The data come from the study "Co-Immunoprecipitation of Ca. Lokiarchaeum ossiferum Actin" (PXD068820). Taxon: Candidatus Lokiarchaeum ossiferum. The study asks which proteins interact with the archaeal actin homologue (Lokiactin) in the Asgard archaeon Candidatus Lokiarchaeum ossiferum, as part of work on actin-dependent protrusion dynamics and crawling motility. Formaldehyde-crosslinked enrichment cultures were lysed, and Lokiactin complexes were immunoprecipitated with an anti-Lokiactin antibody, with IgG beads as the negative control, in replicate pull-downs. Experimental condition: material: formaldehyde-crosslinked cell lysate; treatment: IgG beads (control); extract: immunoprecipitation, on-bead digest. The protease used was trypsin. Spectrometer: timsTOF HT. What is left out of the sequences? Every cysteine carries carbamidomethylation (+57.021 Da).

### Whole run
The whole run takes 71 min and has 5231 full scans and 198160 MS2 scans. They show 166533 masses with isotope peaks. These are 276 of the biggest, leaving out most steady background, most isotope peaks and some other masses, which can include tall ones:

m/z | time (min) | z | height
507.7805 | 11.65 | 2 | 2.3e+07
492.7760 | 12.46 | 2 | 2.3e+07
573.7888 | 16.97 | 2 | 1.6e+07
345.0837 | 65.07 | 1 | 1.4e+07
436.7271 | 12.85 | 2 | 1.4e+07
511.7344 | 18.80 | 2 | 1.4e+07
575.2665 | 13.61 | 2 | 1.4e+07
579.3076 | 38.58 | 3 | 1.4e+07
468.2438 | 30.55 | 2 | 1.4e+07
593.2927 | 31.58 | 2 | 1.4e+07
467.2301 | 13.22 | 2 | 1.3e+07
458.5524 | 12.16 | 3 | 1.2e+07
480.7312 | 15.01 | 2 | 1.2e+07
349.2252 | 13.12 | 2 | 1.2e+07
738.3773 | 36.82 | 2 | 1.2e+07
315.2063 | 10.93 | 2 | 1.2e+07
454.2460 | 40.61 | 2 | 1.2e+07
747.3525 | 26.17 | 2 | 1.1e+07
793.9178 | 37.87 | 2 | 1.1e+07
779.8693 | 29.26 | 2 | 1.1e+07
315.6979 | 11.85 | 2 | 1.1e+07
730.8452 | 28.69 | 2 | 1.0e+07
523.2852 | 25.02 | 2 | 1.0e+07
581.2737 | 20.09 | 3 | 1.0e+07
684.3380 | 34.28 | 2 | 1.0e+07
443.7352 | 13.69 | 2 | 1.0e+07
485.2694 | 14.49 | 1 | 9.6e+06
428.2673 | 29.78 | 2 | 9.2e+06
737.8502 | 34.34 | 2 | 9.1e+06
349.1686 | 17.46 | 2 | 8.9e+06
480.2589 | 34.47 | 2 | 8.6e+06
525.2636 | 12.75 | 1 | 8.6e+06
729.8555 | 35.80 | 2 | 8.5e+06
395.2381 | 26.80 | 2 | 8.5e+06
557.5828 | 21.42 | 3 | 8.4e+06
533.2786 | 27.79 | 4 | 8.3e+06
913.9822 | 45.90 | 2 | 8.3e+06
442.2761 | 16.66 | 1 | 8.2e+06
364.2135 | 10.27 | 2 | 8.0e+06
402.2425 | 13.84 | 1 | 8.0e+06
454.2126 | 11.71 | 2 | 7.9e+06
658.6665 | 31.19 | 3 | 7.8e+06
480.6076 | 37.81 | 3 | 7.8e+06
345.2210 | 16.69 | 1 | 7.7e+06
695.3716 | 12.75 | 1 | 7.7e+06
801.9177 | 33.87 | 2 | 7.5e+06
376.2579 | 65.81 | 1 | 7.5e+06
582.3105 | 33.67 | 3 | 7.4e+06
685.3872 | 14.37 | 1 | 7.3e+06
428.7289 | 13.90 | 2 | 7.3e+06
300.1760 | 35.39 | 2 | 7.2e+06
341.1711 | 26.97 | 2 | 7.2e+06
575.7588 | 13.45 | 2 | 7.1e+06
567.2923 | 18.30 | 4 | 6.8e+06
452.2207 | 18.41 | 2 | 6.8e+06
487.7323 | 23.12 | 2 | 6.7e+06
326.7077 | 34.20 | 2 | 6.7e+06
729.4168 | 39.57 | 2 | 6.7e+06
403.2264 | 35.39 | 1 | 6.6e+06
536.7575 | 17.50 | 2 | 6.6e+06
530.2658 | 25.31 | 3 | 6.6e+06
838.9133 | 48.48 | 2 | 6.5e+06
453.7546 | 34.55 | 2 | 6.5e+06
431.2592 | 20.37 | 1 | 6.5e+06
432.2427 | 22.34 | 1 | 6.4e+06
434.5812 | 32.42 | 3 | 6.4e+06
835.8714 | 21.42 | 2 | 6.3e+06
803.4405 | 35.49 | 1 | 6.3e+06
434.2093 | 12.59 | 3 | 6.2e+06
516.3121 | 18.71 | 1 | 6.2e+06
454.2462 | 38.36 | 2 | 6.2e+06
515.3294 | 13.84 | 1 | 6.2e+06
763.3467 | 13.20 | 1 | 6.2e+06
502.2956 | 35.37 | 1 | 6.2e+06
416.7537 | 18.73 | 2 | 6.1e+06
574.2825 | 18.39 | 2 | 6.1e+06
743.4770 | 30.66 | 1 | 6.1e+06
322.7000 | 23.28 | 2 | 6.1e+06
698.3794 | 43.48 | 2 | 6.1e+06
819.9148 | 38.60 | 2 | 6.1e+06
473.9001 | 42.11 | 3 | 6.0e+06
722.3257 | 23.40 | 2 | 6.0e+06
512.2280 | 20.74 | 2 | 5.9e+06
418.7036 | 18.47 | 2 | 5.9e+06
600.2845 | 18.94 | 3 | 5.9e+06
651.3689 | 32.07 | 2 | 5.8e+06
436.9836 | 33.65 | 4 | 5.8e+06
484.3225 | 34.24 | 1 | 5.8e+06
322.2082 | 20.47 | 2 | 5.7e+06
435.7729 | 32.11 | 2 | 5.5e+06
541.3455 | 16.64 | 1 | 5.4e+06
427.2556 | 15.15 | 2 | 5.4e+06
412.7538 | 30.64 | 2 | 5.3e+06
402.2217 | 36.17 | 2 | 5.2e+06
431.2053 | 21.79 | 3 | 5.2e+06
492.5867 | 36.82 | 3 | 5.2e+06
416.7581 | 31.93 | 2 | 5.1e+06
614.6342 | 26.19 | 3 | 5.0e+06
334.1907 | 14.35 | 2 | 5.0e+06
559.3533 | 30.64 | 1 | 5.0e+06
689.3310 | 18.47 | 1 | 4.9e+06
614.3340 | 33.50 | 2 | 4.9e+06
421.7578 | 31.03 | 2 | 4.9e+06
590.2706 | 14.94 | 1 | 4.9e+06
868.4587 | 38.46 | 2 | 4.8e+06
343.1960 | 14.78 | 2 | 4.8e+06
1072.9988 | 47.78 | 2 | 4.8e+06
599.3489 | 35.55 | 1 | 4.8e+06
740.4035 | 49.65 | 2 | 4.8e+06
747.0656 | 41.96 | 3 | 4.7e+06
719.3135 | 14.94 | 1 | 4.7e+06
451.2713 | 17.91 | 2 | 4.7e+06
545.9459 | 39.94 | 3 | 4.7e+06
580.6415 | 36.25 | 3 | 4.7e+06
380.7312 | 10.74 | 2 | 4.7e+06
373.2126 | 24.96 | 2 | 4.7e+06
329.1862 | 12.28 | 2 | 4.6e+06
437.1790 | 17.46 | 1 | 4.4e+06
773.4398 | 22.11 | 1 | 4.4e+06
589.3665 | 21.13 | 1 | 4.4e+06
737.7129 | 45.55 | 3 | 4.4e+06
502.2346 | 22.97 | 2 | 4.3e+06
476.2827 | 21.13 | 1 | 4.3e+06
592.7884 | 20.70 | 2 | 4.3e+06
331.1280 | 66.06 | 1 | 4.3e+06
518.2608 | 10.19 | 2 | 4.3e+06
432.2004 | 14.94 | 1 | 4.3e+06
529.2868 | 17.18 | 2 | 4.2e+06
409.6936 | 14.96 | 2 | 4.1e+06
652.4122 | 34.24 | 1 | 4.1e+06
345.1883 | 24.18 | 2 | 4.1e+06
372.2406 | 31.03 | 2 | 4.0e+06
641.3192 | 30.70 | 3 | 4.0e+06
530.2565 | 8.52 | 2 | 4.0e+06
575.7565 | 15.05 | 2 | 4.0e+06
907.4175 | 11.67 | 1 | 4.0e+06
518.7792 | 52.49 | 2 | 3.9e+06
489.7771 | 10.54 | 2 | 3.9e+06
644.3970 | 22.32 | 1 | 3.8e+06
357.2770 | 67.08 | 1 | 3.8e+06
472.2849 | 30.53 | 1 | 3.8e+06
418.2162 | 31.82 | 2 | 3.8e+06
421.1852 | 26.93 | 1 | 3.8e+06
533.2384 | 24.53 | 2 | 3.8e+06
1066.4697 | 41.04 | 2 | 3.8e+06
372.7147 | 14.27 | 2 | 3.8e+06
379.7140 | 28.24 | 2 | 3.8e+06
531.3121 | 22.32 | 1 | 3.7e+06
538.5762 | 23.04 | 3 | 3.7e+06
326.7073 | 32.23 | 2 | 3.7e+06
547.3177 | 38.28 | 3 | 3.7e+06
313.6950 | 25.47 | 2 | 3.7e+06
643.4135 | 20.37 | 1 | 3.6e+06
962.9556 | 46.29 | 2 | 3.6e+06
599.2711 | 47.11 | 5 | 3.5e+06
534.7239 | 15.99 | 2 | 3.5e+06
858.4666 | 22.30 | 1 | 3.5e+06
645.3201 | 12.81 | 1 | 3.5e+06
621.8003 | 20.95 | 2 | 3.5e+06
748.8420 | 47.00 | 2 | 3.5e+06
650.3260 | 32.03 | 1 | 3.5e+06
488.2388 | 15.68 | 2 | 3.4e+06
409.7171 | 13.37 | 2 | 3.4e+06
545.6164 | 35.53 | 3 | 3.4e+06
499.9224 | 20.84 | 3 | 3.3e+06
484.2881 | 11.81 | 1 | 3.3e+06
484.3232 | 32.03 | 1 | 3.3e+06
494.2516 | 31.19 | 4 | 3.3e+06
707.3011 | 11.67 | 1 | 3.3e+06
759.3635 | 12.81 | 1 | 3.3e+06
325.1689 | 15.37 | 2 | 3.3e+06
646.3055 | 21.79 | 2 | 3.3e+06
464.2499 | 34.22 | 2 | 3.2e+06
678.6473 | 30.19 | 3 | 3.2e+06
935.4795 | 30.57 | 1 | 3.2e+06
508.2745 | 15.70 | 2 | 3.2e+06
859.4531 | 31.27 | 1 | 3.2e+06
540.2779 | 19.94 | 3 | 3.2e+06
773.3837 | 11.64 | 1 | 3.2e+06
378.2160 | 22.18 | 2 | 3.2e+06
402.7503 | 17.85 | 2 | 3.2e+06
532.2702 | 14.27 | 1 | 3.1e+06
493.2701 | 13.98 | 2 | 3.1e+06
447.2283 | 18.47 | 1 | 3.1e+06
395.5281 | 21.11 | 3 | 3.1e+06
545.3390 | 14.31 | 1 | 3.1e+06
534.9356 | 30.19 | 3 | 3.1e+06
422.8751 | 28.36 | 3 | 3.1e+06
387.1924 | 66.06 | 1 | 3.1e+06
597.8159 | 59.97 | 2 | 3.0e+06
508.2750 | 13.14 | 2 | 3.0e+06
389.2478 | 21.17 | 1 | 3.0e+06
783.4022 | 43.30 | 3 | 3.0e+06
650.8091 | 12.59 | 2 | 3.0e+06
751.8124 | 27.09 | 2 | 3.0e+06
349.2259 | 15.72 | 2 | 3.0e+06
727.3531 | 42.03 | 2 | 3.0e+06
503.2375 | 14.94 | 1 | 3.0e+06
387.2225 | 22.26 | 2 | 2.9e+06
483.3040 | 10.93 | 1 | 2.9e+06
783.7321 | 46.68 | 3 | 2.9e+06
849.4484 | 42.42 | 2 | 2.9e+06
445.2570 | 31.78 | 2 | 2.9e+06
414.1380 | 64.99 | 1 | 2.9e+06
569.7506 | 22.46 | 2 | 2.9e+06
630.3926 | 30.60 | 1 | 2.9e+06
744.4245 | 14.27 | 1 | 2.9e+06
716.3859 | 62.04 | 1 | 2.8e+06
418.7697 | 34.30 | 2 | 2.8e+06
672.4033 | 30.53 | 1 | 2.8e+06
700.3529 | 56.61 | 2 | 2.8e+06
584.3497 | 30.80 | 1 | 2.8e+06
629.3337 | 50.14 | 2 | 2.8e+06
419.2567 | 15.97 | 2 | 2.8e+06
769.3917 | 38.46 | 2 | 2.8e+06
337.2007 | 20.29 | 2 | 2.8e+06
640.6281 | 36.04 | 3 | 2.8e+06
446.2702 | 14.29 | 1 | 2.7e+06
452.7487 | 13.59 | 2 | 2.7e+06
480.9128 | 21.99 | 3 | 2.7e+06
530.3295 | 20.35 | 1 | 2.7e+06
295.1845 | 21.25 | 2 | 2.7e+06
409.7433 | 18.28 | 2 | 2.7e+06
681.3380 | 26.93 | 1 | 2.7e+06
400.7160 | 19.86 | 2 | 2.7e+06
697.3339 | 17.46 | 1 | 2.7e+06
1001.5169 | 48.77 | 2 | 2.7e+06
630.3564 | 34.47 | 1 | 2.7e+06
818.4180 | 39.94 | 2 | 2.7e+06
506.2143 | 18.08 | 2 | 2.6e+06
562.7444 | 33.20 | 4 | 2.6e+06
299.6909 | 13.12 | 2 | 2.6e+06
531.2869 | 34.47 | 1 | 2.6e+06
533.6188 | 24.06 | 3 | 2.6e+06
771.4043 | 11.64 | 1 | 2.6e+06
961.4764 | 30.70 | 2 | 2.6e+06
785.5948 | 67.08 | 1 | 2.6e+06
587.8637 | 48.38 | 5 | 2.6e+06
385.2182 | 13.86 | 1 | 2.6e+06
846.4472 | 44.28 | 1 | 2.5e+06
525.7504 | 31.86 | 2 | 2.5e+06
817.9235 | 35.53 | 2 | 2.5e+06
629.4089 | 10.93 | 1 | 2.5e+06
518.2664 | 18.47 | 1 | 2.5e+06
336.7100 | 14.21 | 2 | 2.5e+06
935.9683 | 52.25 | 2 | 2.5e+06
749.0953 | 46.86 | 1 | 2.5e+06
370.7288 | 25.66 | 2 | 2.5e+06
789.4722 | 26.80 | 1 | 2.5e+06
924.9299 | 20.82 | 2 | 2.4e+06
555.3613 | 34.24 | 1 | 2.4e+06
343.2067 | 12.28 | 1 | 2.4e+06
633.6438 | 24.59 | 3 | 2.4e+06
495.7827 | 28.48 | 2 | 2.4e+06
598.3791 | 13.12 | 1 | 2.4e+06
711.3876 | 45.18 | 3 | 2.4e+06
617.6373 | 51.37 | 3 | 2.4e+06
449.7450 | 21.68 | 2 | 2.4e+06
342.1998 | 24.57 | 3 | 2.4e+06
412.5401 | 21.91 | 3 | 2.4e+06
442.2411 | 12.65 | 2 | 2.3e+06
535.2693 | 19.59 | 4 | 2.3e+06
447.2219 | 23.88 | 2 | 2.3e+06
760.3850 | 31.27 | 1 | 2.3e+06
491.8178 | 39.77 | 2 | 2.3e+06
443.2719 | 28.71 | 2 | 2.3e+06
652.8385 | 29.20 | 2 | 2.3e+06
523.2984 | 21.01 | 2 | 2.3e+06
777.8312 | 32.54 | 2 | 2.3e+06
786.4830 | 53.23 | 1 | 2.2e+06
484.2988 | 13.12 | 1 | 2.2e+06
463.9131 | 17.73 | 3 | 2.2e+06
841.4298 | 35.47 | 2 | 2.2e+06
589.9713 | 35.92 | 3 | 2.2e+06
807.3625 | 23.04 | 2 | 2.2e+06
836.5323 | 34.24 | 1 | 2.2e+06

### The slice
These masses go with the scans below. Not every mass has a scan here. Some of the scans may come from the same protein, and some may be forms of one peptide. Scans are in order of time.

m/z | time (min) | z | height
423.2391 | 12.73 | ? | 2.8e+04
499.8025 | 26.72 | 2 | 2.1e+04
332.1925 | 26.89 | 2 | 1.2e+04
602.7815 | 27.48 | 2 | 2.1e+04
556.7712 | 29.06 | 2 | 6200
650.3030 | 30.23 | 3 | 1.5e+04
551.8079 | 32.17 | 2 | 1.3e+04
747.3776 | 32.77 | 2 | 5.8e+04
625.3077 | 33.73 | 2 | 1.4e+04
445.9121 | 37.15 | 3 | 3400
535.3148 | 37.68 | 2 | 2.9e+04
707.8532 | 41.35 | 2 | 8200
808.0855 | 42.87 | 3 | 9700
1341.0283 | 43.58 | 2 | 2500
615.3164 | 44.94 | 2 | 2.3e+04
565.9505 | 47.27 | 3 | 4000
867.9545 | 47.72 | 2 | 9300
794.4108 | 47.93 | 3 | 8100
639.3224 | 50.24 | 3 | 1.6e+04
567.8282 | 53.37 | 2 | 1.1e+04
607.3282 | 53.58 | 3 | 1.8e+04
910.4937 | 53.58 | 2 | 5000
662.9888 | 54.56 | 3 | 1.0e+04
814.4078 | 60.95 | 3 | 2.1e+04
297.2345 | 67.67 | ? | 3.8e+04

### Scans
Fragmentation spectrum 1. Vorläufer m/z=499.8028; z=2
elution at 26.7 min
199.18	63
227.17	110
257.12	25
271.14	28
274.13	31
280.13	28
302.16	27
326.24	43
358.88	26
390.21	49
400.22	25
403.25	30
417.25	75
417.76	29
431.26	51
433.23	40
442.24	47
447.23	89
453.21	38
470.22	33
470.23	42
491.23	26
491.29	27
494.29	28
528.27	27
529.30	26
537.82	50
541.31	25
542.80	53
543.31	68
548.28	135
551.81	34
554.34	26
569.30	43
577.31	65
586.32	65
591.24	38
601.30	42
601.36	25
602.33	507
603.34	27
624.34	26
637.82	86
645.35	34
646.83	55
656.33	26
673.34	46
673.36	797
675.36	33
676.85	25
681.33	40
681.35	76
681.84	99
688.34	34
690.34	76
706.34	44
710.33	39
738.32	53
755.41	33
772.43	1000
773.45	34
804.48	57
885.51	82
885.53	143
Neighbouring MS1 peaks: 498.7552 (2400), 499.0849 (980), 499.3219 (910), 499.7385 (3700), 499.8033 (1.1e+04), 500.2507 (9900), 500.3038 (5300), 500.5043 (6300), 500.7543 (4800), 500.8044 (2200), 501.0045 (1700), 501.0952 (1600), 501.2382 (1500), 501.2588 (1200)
Peptide call: ILVAGQGGVGK (99%)
Ion assignments: y5 = 417.25, y7 = 602.33, y8 = 673.36, y9 = 772.43, y10 = 885.51, b2 = 227.17, b3 = 326.24, y5-17 = 400.22, y6-17 = 528.27, y8-17 = 656.33, y9-17 = 755.41, a2 = 199.18, parent-17^2 = 491.29, internal-GGVG = 271.14

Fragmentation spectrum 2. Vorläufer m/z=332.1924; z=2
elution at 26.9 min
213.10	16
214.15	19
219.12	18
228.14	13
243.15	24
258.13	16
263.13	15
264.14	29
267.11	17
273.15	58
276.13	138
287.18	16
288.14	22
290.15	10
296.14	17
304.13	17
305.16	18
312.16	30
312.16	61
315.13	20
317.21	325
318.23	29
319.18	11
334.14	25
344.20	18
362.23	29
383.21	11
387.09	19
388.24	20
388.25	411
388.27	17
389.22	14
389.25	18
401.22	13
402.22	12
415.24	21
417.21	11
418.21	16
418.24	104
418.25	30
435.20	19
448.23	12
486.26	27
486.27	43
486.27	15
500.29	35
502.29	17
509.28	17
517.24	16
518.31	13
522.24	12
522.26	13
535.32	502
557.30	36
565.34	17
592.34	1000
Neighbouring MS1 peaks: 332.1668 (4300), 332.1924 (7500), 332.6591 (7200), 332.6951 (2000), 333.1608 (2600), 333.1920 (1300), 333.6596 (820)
Peptide call: AGFAGIK (85%); something else (15%)
Ion assignments: y3 = 317.21, y4 = 388.25, y5 = 535.32, y6 = 592.34, b3 = 276.13, internal-FAGI = 389.22

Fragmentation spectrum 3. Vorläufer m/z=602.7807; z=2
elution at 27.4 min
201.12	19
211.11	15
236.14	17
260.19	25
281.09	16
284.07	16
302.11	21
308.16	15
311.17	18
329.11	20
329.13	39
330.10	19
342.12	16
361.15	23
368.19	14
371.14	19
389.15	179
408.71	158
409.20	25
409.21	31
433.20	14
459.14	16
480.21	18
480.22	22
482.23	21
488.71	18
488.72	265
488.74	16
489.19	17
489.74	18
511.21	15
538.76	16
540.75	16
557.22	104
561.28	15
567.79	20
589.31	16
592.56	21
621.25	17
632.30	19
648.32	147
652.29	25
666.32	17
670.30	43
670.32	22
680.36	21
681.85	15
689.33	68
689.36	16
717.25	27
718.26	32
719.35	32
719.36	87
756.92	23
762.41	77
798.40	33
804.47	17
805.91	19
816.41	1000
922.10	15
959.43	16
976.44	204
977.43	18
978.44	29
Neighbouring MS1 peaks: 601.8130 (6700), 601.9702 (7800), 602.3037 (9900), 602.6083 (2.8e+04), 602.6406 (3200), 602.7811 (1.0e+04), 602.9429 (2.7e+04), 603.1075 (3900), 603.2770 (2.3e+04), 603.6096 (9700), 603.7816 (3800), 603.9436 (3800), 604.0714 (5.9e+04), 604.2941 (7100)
Peptide call: DLCPASGEDIK (99%)
Ion assignments: y5 = 561.28, y6 = 648.32, y7 = 719.36, y8 = 816.41, y8^2 = 408.71, y9 = 976.44, y9^2 = 488.72, b3 = 389.15, y8-18 = 798.40, y9-17^2 = 480.21, b2-18 = 211.11, b3-18 = 371.14, a2 = 201.12, a3 = 361.15, internal-CPA = 329.13, internal-PASGED = 557.22

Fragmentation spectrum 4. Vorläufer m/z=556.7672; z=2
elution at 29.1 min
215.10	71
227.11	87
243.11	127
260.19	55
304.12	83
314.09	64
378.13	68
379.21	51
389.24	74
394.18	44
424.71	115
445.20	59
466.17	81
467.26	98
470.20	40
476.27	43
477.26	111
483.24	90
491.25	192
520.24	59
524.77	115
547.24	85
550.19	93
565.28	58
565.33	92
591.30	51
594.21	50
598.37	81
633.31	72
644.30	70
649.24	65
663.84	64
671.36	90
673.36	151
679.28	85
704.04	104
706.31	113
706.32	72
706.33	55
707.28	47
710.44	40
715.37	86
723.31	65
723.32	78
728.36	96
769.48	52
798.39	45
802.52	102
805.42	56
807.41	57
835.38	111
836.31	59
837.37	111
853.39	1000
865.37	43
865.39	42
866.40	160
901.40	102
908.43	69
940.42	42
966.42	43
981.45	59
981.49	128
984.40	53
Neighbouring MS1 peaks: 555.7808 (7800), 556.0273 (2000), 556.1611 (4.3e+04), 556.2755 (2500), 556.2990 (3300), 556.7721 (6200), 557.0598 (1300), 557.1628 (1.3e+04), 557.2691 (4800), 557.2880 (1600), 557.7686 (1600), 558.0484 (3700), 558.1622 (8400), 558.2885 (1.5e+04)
Peptide call: MKFDDSELK (99%)
Ion assignments: y2 = 260.19, y3 = 389.24, y4 = 476.27, y5 = 591.30, y6 = 706.32, y7 = 853.39, y8 = 981.49, y8^2 = 491.25, b8 = 966.42, y7-18 = 835.38, b2-17 = 243.11, b6-17 = 707.28, b7-17 = 836.31, internal-FDD = 378.13

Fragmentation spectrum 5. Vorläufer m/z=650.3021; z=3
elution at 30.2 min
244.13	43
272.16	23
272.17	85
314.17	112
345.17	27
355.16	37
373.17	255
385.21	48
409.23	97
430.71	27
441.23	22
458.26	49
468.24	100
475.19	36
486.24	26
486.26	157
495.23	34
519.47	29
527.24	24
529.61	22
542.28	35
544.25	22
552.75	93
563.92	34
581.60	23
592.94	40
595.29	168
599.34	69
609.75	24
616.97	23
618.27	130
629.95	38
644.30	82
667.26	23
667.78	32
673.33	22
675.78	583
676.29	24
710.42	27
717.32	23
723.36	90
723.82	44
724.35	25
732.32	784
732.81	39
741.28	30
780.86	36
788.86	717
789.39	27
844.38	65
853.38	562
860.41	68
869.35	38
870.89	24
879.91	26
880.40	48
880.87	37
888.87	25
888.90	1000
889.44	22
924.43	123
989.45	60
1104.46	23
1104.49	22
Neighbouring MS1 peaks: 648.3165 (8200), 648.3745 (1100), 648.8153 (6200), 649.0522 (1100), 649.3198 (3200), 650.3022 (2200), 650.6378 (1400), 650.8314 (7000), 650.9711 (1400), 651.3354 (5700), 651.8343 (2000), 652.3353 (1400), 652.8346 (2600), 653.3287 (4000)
Peptide call: TAAELIDMDEHQGEHPR (99%)
Ion assignments: y2 = 272.17, y3 = 409.23, y5 = 595.29, y6 = 723.36, y7 = 860.41, y7^2 = 430.71, y8 = 989.45, y8^2 = 495.23, y9 = 1104.49, y9^2 = 552.75, y10^2 = 618.27, y11^2 = 675.78, y12^2 = 732.32, y13^2 = 788.86, y14^2 = 853.38, y15^2 = 888.90, y15^3 = 592.94, y16^2 = 924.43, b3 = 244.13, b4 = 373.17, b5 = 486.26, b6 = 599.34, y10-17^2 = 609.75, y11-17^2 = 667.26, y14-18^2 = 844.38, y15-18^2 = 879.91, y15-17^2 = 880.40, b4-18 = 355.16, b5-18 = 468.24, a4 = 345.17, a5 = 458.26, parent-18^3 = 644.30, internal-AEL = 314.17, internal-AAEL = 385.21, internal-IDMD = 475.19

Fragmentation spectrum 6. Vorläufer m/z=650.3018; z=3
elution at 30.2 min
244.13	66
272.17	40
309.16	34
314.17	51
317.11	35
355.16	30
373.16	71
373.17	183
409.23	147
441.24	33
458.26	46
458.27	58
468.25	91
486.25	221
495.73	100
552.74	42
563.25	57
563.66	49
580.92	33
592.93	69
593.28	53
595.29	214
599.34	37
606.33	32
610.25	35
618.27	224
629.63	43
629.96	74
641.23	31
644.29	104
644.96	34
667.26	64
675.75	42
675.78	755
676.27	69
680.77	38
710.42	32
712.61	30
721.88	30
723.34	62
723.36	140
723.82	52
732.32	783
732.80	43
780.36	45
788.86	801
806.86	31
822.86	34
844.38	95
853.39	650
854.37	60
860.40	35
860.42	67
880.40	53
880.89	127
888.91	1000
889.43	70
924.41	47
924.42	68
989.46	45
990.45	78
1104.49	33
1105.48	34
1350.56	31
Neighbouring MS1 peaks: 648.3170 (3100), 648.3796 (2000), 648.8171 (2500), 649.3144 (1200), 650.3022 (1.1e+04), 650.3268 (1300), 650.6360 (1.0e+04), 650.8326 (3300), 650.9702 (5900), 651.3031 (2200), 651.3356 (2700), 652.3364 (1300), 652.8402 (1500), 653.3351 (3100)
The same precursor as scan 5 and at about the same time. Shared peaks include that scan's y10^2, y11^2, y12^2, y13^2, y14^2, y15^2, y15^3 and y16^2.
Peptide call: TAAELIDMDEHQGEHPR (99%)
Ion assignments: y2 = 272.17, y3 = 409.23, y5 = 595.29, y6 = 723.36, y7 = 860.42, y8 = 989.46, y9 = 1104.49, y9^2 = 552.74, y10^2 = 618.27, y11 = 1350.56, y11^2 = 675.78, y12^2 = 732.32, y13^2 = 788.86, y14^2 = 853.39, y15^2 = 888.91, y15^3 = 592.93, y16^2 = 924.42, b3 = 244.13, b4 = 373.17, b5 = 486.25, b6 = 599.34, y11-17^2 = 667.26, y12-17^2 = 723.82, y13-17^2 = 780.36, y14-18^2 = 844.38, y15-17^2 = 880.40, b4-18 = 355.16, b5-18 = 468.25, parent-18^3 = 644.29, y9 13C = 1105.48

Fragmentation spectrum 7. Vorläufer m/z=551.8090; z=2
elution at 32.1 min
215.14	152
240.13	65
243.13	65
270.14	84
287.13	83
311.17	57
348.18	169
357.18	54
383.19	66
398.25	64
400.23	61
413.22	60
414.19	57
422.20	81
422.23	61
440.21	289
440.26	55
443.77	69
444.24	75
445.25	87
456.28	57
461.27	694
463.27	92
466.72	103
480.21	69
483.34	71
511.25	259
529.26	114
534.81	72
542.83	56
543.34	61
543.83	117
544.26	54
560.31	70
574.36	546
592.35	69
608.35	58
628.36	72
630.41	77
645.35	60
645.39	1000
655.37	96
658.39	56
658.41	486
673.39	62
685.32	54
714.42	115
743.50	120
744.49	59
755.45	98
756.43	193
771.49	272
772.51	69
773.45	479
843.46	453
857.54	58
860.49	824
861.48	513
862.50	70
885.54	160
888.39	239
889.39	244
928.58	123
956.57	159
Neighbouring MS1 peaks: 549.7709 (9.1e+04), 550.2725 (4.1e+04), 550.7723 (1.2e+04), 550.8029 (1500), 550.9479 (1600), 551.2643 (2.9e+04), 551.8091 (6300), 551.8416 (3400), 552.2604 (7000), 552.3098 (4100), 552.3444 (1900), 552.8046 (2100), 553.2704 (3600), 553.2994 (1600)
Peptide call: ELSQAILNSK (99%)
Ion assignments: y3 = 348.18, y4 = 461.27, y5 = 574.36, y6 = 645.39, y7 = 773.45, y8 = 860.49, b2 = 243.13, b5 = 529.26, y4-17 = 444.24, y6-17 = 628.36, y7-18 = 755.45, y7-17 = 756.43, y8-17 = 843.46, y8-17^2 = 422.23, b4-18 = 440.21, b5-18 = 511.25, a2 = 215.14, internal-SQA = 287.13

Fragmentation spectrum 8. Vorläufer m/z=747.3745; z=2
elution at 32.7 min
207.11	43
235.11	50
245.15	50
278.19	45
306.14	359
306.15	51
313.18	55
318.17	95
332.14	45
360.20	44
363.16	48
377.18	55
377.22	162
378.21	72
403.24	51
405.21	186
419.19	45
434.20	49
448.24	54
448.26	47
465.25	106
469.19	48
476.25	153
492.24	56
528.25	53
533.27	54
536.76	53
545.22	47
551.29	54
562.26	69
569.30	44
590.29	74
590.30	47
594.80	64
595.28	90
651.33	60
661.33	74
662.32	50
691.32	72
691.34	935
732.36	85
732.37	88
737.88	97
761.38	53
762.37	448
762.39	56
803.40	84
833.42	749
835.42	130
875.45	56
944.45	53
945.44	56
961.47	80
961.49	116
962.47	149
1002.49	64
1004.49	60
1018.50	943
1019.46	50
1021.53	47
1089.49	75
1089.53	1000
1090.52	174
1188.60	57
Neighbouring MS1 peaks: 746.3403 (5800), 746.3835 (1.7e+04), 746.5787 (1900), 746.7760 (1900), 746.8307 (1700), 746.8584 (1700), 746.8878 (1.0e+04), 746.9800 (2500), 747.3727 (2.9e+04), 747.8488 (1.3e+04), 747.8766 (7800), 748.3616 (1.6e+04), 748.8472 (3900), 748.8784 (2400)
Peptide call: AAYVAGQAAPEFGGGK (99%)
Ion assignments: y4 = 318.17, y5 = 465.25, y7 = 691.34, y8 = 762.37, y9 = 833.42, y10 = 961.47, y11 = 1018.50, y12 = 1089.53, y13 = 1188.60, y13^2 = 594.80, b3 = 306.14, b4 = 405.21, b5 = 476.25, b6 = 533.27, b7 = 661.33, b8 = 732.37, b9 = 803.40, y10-17 = 944.45, y12-17^2 = 536.76, a4 = 377.22, a5 = 448.26, internal-AY = 235.11

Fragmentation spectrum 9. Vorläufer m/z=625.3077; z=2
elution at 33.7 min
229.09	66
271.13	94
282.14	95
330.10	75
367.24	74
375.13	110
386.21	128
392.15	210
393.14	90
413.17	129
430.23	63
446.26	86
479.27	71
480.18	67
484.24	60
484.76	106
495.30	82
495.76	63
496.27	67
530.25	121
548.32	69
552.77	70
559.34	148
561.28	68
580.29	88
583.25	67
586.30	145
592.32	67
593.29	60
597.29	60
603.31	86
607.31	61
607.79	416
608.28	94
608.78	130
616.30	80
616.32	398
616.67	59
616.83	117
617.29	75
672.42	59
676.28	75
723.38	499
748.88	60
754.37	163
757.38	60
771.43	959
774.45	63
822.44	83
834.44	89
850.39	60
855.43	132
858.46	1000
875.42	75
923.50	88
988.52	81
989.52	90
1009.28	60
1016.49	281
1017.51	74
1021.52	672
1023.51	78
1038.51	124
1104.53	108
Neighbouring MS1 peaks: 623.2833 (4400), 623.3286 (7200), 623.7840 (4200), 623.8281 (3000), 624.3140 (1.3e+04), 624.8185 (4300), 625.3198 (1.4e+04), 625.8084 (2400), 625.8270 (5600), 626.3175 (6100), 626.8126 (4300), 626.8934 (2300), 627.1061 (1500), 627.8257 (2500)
Peptide call: NNYSPDIEGIK (98%)
Ion assignments: y4 = 446.26, y5 = 559.34, y7 = 771.43, y7^2 = 386.21, y8 = 858.46, y9 = 1021.52, b2 = 229.09, b3 = 392.15, b3-17 = 375.13, parent-18^2 = 616.30

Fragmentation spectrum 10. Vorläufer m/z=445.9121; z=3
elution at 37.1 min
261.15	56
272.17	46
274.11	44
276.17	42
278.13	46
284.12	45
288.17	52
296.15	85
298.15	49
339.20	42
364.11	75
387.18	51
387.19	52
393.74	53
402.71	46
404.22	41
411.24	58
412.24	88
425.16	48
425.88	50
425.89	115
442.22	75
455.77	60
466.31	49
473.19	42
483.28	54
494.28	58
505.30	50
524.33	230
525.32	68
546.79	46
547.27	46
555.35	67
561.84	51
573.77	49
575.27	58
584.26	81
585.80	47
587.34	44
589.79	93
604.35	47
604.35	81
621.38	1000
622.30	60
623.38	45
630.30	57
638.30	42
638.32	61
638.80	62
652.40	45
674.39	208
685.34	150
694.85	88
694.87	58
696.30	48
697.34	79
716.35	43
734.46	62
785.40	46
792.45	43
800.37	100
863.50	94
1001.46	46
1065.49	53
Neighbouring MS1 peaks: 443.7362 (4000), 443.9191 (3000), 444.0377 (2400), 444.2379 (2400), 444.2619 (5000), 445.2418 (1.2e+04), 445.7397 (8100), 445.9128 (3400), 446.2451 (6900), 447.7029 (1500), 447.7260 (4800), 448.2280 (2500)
Peptide call: LEETEIPLVHR (99%)
Ion assignments: y3 = 411.24, y4 = 524.33, y5 = 621.38, y6 = 734.46, y7 = 863.50, y5-17 = 604.35, b5-18 = 584.26, b6-18 = 697.34

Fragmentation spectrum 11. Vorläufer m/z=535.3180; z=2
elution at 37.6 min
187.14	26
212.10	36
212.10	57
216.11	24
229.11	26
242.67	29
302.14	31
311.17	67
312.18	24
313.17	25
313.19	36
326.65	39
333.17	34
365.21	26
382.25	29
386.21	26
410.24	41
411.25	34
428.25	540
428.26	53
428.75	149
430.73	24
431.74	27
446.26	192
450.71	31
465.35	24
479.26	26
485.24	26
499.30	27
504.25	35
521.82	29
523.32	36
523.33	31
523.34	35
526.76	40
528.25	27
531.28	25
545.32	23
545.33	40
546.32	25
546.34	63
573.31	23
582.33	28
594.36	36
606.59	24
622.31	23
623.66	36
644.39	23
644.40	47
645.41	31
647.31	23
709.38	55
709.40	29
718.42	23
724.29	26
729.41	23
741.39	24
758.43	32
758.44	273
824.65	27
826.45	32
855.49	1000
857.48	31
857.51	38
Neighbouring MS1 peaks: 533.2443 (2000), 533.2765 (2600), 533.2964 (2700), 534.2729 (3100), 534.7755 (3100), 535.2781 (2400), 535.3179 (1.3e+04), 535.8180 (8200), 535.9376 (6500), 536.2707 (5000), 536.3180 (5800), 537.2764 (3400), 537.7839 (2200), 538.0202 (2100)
Peptide call: TLPNVVIADK (99%)
Ion assignments: y3 = 333.17, y4 = 446.26, y5 = 545.33, y6 = 644.40, y7 = 758.44, y8 = 855.49, y8^2 = 428.25, a2 = 187.14, internal-PN = 212.10, internal-NVV = 313.19, internal-PNVVI = 523.32, internal-PNVVIA = 594.36

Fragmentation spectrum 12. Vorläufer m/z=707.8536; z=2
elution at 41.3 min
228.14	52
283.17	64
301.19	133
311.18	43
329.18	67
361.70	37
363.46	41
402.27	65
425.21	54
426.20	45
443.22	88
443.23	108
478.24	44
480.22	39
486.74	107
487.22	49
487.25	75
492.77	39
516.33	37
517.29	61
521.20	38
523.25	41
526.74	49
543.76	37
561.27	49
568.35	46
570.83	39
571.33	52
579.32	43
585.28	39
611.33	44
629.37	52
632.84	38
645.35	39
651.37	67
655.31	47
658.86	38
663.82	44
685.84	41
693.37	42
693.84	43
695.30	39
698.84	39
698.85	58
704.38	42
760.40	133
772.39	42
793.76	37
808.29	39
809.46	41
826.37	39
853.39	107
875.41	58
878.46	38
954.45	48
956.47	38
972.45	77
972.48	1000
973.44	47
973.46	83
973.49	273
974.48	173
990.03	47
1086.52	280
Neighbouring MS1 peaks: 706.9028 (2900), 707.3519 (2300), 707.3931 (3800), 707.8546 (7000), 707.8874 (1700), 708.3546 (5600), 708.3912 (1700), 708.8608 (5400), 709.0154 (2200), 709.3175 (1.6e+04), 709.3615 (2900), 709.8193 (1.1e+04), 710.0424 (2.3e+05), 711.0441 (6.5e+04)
Peptide call: AGSLNPDGWDGVVK (90%)
Ion assignments: y4 = 402.27, y5 = 517.29, y7 = 760.40, y8 = 875.41, y9 = 972.48, y9^2 = 486.74, y10 = 1086.52, y10^2 = 543.76, b4 = 329.18, b5 = 443.23, b7 = 655.31, y9-17^2 = 478.24, y13-17^2 = 663.82, b5-18 = 425.21, b5-17 = 426.20, b6-17 = 523.25, b8-17 = 695.30, a4 = 301.19, parent-18^2 = 698.85

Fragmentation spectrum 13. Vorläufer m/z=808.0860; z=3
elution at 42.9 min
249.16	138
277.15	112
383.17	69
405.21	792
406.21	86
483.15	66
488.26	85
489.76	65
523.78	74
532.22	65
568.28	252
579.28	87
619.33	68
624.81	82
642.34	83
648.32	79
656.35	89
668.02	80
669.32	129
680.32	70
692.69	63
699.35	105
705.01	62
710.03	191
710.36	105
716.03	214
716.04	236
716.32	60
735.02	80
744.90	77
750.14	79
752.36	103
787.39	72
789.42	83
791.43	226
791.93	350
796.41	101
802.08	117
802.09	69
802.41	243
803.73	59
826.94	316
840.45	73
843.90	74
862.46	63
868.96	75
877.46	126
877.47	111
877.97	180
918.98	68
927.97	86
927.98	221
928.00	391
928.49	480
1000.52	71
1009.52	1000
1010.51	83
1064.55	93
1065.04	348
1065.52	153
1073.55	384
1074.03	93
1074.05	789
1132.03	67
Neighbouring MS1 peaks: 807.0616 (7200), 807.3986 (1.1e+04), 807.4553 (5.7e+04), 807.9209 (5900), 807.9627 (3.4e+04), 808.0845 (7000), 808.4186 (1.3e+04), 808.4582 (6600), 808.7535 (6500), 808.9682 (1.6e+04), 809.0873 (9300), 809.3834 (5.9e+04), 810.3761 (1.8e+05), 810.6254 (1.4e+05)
Peptide call: YIQYTTAGVNHPVQYGAIEGLK (90%)
Ion assignments: y9^2 = 489.76, y12^2 = 656.35, y15^2 = 791.43, y16^2 = 826.94, y17^2 = 877.46, y18^2 = 927.98, y19^2 = 1009.52, y20^2 = 1073.55, y20^3 = 716.04, b2 = 277.15, b3 = 405.21, b4 = 568.28, b5 = 669.32, b11^2 = 624.81, y17-17^2 = 868.96, y18-18^2 = 918.98, y19-18^2 = 1000.52, y20-18^2 = 1064.55, y20-17^2 = 1065.04, b6-18 = 752.36, a2 = 249.16, parent-18^3 = 802.08, parent-17^3 = 802.41, y15^2 13C = 791.93, y18^2 13C = 928.49, y20^2 13C = 1074.05

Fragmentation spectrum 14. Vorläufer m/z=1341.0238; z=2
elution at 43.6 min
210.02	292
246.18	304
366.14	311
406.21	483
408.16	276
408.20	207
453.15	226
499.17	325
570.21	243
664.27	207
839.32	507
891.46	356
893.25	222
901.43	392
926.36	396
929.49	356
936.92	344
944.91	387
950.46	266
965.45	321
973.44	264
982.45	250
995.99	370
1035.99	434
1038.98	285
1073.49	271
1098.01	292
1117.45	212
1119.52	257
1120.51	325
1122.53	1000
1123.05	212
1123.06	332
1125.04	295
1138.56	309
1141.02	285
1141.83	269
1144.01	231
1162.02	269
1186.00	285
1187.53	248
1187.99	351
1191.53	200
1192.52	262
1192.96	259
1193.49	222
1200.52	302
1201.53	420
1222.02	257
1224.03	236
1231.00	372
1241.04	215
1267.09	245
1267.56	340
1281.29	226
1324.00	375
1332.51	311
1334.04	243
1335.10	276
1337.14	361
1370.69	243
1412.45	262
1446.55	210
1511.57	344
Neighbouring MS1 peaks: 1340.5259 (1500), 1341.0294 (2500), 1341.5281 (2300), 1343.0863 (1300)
Peptide call: LSDFSCESGWNCVDCDENVCVK isolated at M+1 (60%); something else (40%)
Ion assignments: y2 = 246.18, y3 = 406.21, y12 = 1511.57, b7 = 839.32, b8 = 926.36

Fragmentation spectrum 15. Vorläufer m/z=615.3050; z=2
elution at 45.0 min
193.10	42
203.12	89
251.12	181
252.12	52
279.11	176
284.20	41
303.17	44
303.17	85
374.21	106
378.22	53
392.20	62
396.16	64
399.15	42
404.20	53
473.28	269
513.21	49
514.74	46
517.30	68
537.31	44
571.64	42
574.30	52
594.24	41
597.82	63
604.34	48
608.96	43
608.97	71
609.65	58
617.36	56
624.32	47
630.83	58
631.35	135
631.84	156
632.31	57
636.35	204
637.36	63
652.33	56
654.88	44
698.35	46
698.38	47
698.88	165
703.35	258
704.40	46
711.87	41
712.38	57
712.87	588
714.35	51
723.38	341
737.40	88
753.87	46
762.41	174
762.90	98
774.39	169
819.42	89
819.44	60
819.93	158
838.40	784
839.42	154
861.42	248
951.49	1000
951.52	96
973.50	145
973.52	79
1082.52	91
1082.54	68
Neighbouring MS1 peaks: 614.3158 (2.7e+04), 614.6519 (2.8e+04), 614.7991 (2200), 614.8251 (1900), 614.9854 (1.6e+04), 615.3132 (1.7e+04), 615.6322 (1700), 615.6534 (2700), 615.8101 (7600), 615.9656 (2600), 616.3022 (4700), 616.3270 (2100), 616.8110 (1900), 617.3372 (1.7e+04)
Peptide call: FMLDSYVAGAR (99%)
Ion assignments: y3 = 303.17, y4 = 374.21, y5 = 473.28, y6 = 636.35, y7 = 723.38, y8 = 838.40, y9 = 951.49, y10 = 1082.52, b2 = 279.11, b3 = 392.20, a2 = 251.12

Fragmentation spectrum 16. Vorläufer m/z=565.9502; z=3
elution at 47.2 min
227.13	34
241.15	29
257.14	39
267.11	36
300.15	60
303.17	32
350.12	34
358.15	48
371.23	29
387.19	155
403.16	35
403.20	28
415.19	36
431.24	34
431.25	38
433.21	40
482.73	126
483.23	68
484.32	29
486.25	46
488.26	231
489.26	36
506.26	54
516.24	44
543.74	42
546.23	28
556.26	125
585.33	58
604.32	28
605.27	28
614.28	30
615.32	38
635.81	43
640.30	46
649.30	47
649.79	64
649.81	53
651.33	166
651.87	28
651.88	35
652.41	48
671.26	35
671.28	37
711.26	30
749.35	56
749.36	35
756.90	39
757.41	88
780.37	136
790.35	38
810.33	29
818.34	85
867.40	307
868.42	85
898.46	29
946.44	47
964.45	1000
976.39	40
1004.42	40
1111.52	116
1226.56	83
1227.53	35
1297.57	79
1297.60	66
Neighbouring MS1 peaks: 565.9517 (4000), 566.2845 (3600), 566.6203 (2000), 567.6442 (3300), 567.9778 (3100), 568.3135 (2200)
Peptide call: VVSIADFPSEYGHFK (99%)
Ion assignments: y3 = 431.24, y4 = 488.26, y5 = 651.33, y6 = 780.37, y7 = 867.40, y8 = 964.45, y8^2 = 482.73, y9 = 1111.52, y9^2 = 556.26, y10 = 1226.56, y11 = 1297.57, y11^2 = 649.30, y13^2 = 749.35, b6 = 585.33, y8-18 = 946.44, y10-17^2 = 605.27, y11-18^2 = 640.30, b9-18 = 898.46, internal-YGH = 358.15, internal-VSIA = 371.23, internal-SIAD = 387.19, internal-PSEYGH = 671.28, y11^2 13C = 649.79

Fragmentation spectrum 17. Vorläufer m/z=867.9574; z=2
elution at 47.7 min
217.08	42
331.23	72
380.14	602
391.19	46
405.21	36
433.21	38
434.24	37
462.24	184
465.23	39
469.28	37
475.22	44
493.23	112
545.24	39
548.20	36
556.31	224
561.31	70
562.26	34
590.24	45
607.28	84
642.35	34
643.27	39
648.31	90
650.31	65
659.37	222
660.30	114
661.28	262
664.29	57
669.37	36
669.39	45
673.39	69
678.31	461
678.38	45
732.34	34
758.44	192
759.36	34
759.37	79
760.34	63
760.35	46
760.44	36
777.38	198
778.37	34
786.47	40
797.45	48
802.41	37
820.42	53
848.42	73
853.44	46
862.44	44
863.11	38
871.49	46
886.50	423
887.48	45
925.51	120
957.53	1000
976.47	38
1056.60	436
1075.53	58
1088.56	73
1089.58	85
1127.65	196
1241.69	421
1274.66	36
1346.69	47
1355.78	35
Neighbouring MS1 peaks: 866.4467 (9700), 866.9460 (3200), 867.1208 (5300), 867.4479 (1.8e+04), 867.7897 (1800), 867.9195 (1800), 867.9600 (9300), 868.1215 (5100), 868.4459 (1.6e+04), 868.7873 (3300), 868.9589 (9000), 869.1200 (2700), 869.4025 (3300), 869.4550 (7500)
Peptide call: SEYINAVAQVQEAALK isolated at M+1 (99%)
Ion assignments: y3 = 331.23, y6 = 659.37, y7 = 758.44, y8 = 886.50, y9 = 957.53, y10 = 1056.60, y11 = 1127.65, y12 = 1241.69, b2 = 217.08, b3 = 380.14, b4 = 493.23, b5 = 607.28, b6 = 678.31, b7 = 777.38, b8 = 848.42, b9 = 976.47, b10 = 1075.53, y6-17 = 642.35, y13-17^2 = 669.37, b4-18 = 475.22, b5-17 = 590.24, b6-18 = 660.30, b6-17 = 661.28, b7-18 = 759.37, b7-17 = 760.35, a4 = 465.23, a8 = 820.42, internal-YINA = 462.24

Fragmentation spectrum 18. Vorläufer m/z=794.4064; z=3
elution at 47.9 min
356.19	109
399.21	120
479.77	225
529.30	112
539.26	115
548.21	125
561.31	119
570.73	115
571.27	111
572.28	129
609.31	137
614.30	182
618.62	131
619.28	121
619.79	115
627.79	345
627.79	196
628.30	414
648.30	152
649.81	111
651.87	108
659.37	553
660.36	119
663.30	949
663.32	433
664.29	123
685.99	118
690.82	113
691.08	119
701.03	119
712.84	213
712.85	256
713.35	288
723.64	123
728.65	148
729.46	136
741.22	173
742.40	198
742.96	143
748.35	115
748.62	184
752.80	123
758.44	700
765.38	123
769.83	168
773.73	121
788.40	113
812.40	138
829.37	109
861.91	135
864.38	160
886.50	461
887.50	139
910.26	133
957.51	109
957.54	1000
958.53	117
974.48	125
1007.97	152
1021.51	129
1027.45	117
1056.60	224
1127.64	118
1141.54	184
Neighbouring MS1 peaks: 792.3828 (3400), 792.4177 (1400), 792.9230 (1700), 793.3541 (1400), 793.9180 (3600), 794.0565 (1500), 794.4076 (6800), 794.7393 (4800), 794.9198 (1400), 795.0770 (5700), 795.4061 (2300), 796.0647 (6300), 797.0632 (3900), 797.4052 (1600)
Peptide call: YVNDRSEYINAVAQVQEAALK (90%)
Ion assignments: y6 = 659.37, y7 = 758.44, y8 = 886.50, y9 = 957.54, y10 = 1056.60, y11 = 1127.64, b5 = 648.30, b7 = 864.38, b8 = 1027.45, b10^2 = 627.79, b11^2 = 663.30, b12^2 = 712.84, b13^2 = 748.35, b14^2 = 812.40, b15^2 = 861.91, b10-17^2 = 619.28, parent-18^3 = 788.40, internal-QVQ = 356.19, b12^2 13C = 713.35

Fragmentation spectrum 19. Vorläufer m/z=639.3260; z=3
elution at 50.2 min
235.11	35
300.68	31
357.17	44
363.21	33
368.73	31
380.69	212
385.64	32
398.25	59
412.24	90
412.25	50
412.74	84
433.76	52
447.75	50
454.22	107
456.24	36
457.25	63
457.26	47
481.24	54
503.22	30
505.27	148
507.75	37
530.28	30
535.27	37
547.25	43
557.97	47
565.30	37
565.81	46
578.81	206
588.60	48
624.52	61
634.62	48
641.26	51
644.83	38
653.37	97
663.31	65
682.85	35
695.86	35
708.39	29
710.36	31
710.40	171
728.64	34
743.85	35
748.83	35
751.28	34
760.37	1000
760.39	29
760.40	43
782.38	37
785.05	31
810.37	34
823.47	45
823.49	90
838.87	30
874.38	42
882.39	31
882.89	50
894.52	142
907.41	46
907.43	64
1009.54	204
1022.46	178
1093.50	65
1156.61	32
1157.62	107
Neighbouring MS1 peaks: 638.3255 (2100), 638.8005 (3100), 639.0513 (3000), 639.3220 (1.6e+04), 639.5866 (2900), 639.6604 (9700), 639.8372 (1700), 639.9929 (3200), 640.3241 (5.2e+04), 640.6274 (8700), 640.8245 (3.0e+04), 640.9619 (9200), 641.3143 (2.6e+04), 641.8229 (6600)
Peptide call: SNRVPVGLADFPEMVER (99%)
Ion assignments: y5 = 663.31, y6 = 760.37, y6^2 = 380.69, y7 = 907.43, y7^2 = 454.22, y8 = 1022.46, y9 = 1093.50, y9^2 = 547.25, b4 = 457.25, b6 = 653.37, b7 = 710.40, b8^2 = 412.25, b9 = 894.52, b10 = 1009.54, b10^2 = 505.27, b11 = 1156.61, b11^2 = 578.81, y8-17^2 = 503.22, b13-18^2 = 682.85, internal-GLAD = 357.17

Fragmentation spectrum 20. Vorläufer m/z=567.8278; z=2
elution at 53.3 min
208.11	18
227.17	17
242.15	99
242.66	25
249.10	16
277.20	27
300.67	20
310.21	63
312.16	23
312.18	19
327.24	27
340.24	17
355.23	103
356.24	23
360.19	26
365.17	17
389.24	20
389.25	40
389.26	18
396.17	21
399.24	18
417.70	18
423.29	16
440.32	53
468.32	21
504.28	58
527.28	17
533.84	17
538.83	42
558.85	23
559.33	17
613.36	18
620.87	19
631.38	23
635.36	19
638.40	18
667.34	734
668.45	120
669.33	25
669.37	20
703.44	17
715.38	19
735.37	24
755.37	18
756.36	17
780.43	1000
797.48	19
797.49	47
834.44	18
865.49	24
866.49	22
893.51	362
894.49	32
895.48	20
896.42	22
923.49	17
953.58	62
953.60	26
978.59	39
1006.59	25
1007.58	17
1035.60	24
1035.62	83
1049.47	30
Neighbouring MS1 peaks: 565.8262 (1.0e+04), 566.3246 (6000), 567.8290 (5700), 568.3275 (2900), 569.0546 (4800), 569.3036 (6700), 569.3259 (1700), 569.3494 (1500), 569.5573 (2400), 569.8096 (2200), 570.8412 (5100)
Peptide call: GALLLYDLTR (99%)
Ion assignments: y3 = 389.25, y4 = 504.28, y5 = 667.34, y6 = 780.43, y7 = 893.51, y8 = 1006.59, b3 = 242.15, b5 = 468.32, b6 = 631.38, a5 = 440.32, internal-LL = 227.17

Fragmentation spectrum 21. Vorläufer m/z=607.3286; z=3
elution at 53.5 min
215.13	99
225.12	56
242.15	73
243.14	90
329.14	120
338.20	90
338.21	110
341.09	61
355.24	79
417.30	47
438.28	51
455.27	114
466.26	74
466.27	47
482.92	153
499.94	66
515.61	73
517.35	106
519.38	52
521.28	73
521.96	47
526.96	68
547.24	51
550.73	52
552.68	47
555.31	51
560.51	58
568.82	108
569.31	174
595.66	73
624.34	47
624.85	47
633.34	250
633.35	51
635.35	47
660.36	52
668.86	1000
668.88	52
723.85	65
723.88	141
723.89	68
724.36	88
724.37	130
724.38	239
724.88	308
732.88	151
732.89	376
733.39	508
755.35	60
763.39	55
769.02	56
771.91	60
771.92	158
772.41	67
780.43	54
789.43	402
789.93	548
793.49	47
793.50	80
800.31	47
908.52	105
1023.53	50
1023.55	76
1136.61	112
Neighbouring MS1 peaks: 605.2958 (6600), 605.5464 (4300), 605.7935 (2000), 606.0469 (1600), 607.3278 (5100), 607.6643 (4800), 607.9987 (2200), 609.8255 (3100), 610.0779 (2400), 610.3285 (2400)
Peptide call: EILQAELDDYLTLRK (99%)
Ion assignments: y4 = 517.35, y6 = 793.49, y7 = 908.52, y8 = 1023.55, y9^2 = 568.82, y10^2 = 633.34, y11^2 = 668.86, y12^2 = 732.89, y13^2 = 789.43, b2 = 243.14, b5 = 555.31, y10-18^2 = 624.34, y12-18^2 = 723.88, y12-17^2 = 724.37, b2-18 = 225.12, b3-18 = 338.21, b4-18 = 466.27, b7-17 = 780.43, internal-LQ = 242.15, internal-ILQ = 355.24, y12^2 13C = 733.39, y13^2 13C = 789.93

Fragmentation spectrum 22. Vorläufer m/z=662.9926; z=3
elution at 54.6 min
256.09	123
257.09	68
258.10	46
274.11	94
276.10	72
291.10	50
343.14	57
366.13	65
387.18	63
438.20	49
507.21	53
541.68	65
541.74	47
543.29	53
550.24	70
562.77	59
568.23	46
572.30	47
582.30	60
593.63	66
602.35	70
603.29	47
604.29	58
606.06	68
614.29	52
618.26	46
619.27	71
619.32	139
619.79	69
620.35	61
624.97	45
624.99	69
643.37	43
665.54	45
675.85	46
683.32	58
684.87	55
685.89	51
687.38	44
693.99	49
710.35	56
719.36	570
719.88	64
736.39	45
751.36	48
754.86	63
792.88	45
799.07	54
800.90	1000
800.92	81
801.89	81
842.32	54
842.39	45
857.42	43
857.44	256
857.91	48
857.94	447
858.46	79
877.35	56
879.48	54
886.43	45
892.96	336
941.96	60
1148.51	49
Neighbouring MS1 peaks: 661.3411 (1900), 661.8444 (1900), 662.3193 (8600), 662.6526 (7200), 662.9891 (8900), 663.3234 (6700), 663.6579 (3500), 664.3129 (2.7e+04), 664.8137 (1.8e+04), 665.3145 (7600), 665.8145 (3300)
Peptide call: DSALYSLLREEWDHPR (99%)
Ion assignments: y5 = 710.35, y8^2 = 562.77, y9^2 = 619.32, y10^2 = 675.85, y11^2 = 719.36, y12^2 = 800.90, y13^2 = 857.44, y14^2 = 892.96, b3 = 274.11, b4 = 387.18, b5 = 550.24, b3-18 = 256.09, b6-18 = 619.27, y13^2 13C = 857.94

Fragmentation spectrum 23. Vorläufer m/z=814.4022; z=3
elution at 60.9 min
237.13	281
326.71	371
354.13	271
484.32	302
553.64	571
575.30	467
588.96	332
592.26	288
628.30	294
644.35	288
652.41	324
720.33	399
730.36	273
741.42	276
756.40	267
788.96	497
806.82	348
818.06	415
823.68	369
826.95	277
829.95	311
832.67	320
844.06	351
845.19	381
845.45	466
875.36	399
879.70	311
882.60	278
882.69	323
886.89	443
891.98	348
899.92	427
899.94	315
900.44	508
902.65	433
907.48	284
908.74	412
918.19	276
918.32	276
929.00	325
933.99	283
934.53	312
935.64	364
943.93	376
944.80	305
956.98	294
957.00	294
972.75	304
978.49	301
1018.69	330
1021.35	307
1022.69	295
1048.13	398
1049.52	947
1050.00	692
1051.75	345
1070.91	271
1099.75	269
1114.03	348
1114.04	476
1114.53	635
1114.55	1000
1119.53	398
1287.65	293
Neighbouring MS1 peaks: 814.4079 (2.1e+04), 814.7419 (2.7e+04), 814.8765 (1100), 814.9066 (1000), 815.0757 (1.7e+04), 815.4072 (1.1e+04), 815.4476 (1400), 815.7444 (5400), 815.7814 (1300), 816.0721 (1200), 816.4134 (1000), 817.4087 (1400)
Peptide call: no peptide assigned

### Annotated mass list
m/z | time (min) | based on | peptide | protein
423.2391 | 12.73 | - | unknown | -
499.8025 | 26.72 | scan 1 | ILVAGQGGVGK | GTP-binding protein (A0ABY6HUZ5)
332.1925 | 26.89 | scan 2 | AGFAGIK | glutamate formimidoyltransferase (A0ABY6HVK0)
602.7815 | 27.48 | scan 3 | DLCPASGEDIK | S-adenosylmethionine synthase (A0ABY6HTQ9)
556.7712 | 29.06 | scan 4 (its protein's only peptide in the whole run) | MKFDDSELK | Nudix hydrolase domain-containing protein (A0ABY6HTV2) (rests on one peptide)
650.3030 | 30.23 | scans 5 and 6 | TAAELIDMDEHQGEHPR | glutamate formimidoyltransferase (A0ABY6HVK0)
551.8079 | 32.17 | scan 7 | ELSQAILNSK | Aromatic-amino-acid aminotransferase 2 (A0ABY6HUD6)
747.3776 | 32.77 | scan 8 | AAYVAGQAAPEFGGGK | S-adenosylmethionine synthase (A0ABY6HTQ9)
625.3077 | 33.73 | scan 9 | NNYSPDIEGIK | Aromatic-amino-acid aminotransferase 2 (A0ABY6HUD6)
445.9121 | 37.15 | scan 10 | LEETEIPLVHR | N-acetyltransferase domain-containing protein (A0ABY6HLP2)
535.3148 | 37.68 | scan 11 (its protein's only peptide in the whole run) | TLPNVVIADK | Uncharacterized protein (A0ABY6HXT8) (rests on one peptide)
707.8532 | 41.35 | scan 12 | AGSLNPDGWDGVVK | Serine aminopeptidase S33 domain-containing protein (A0ABY6HVW9)
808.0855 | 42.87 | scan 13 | YIQYTTAGVNHPVQYGAIEGLK | Aromatic-amino-acid aminotransferase 2 (A0ABY6HUD6)
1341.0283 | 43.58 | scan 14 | LSDFSCESGWNCVDCDENVCVK isolated at M+1 (uncertain) | ribA, if the peptide is right
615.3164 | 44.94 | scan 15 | FMLDSYVAGAR | GTP-binding protein (A0ABY6HUZ5)
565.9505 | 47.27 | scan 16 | VVSIADFPSEYGHFK | ribA
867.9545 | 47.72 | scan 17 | SEYINAVAQVQEAALK isolated at M+1 | S-adenosylmethionine synthase (A0ABY6HTQ9)
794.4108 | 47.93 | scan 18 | YVNDRSEYINAVAQVQEAALK | S-adenosylmethionine synthase (A0ABY6HTQ9)
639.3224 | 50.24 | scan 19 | SNRVPVGLADFPEMVER | S-adenosylmethionine synthase (A0ABY6HTQ9)
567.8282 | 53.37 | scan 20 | GALLLYDLTR | GTP-binding protein (A0ABY6HUZ5)
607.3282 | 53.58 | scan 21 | EILQAELDDYLTLRK | S-adenosylmethionine synthase (A0ABY6HTQ9)
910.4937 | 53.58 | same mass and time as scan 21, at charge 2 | EILQAELDDYLTLRK | S-adenosylmethionine synthase (A0ABY6HTQ9)
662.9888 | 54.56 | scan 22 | DSALYSLLREEWDHPR | N-acetyltransferase domain-containing protein (A0ABY6HLP2)
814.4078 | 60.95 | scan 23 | unknown | -
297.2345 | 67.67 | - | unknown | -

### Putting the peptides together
- Scans 1, 15 and 20: 3 peptides of GTP-binding protein (NEF87_003621, A0ABY6HUZ5). These scans cover residues 10-20 and 77-97 of its 417 residues.
- Scans 2, 5 and 6: 2 peptides of glutamate formimidoyltransferase (NEF87_002879, A0ABY6HVK0). These scans cover residues 60-83 of its 298 residues.
- Scans 3, 8, 17, 18, 19 and 21: 6 peptides of S-adenosylmethionine synthase (NEF87_002542, A0ABY6HTQ9). These scans cover residues 7-23, 63-78, 194-204, 226-246 and 384-398 of its 408 residues.
- Scans 7, 9 and 13: 3 peptides of Aromatic-amino-acid aminotransferase 2 (NEF87_002444, A0ABY6HUD6). These scans cover residues 3-12, 144-154 and 258-279 of its 389 residues.
- Scans 10 and 22: 2 peptides of N-acetyltransferase domain-containing protein (NEF87_000508, A0ABY6HLP2). These scans cover residues 12-22 and 158-173 of its 181 residues.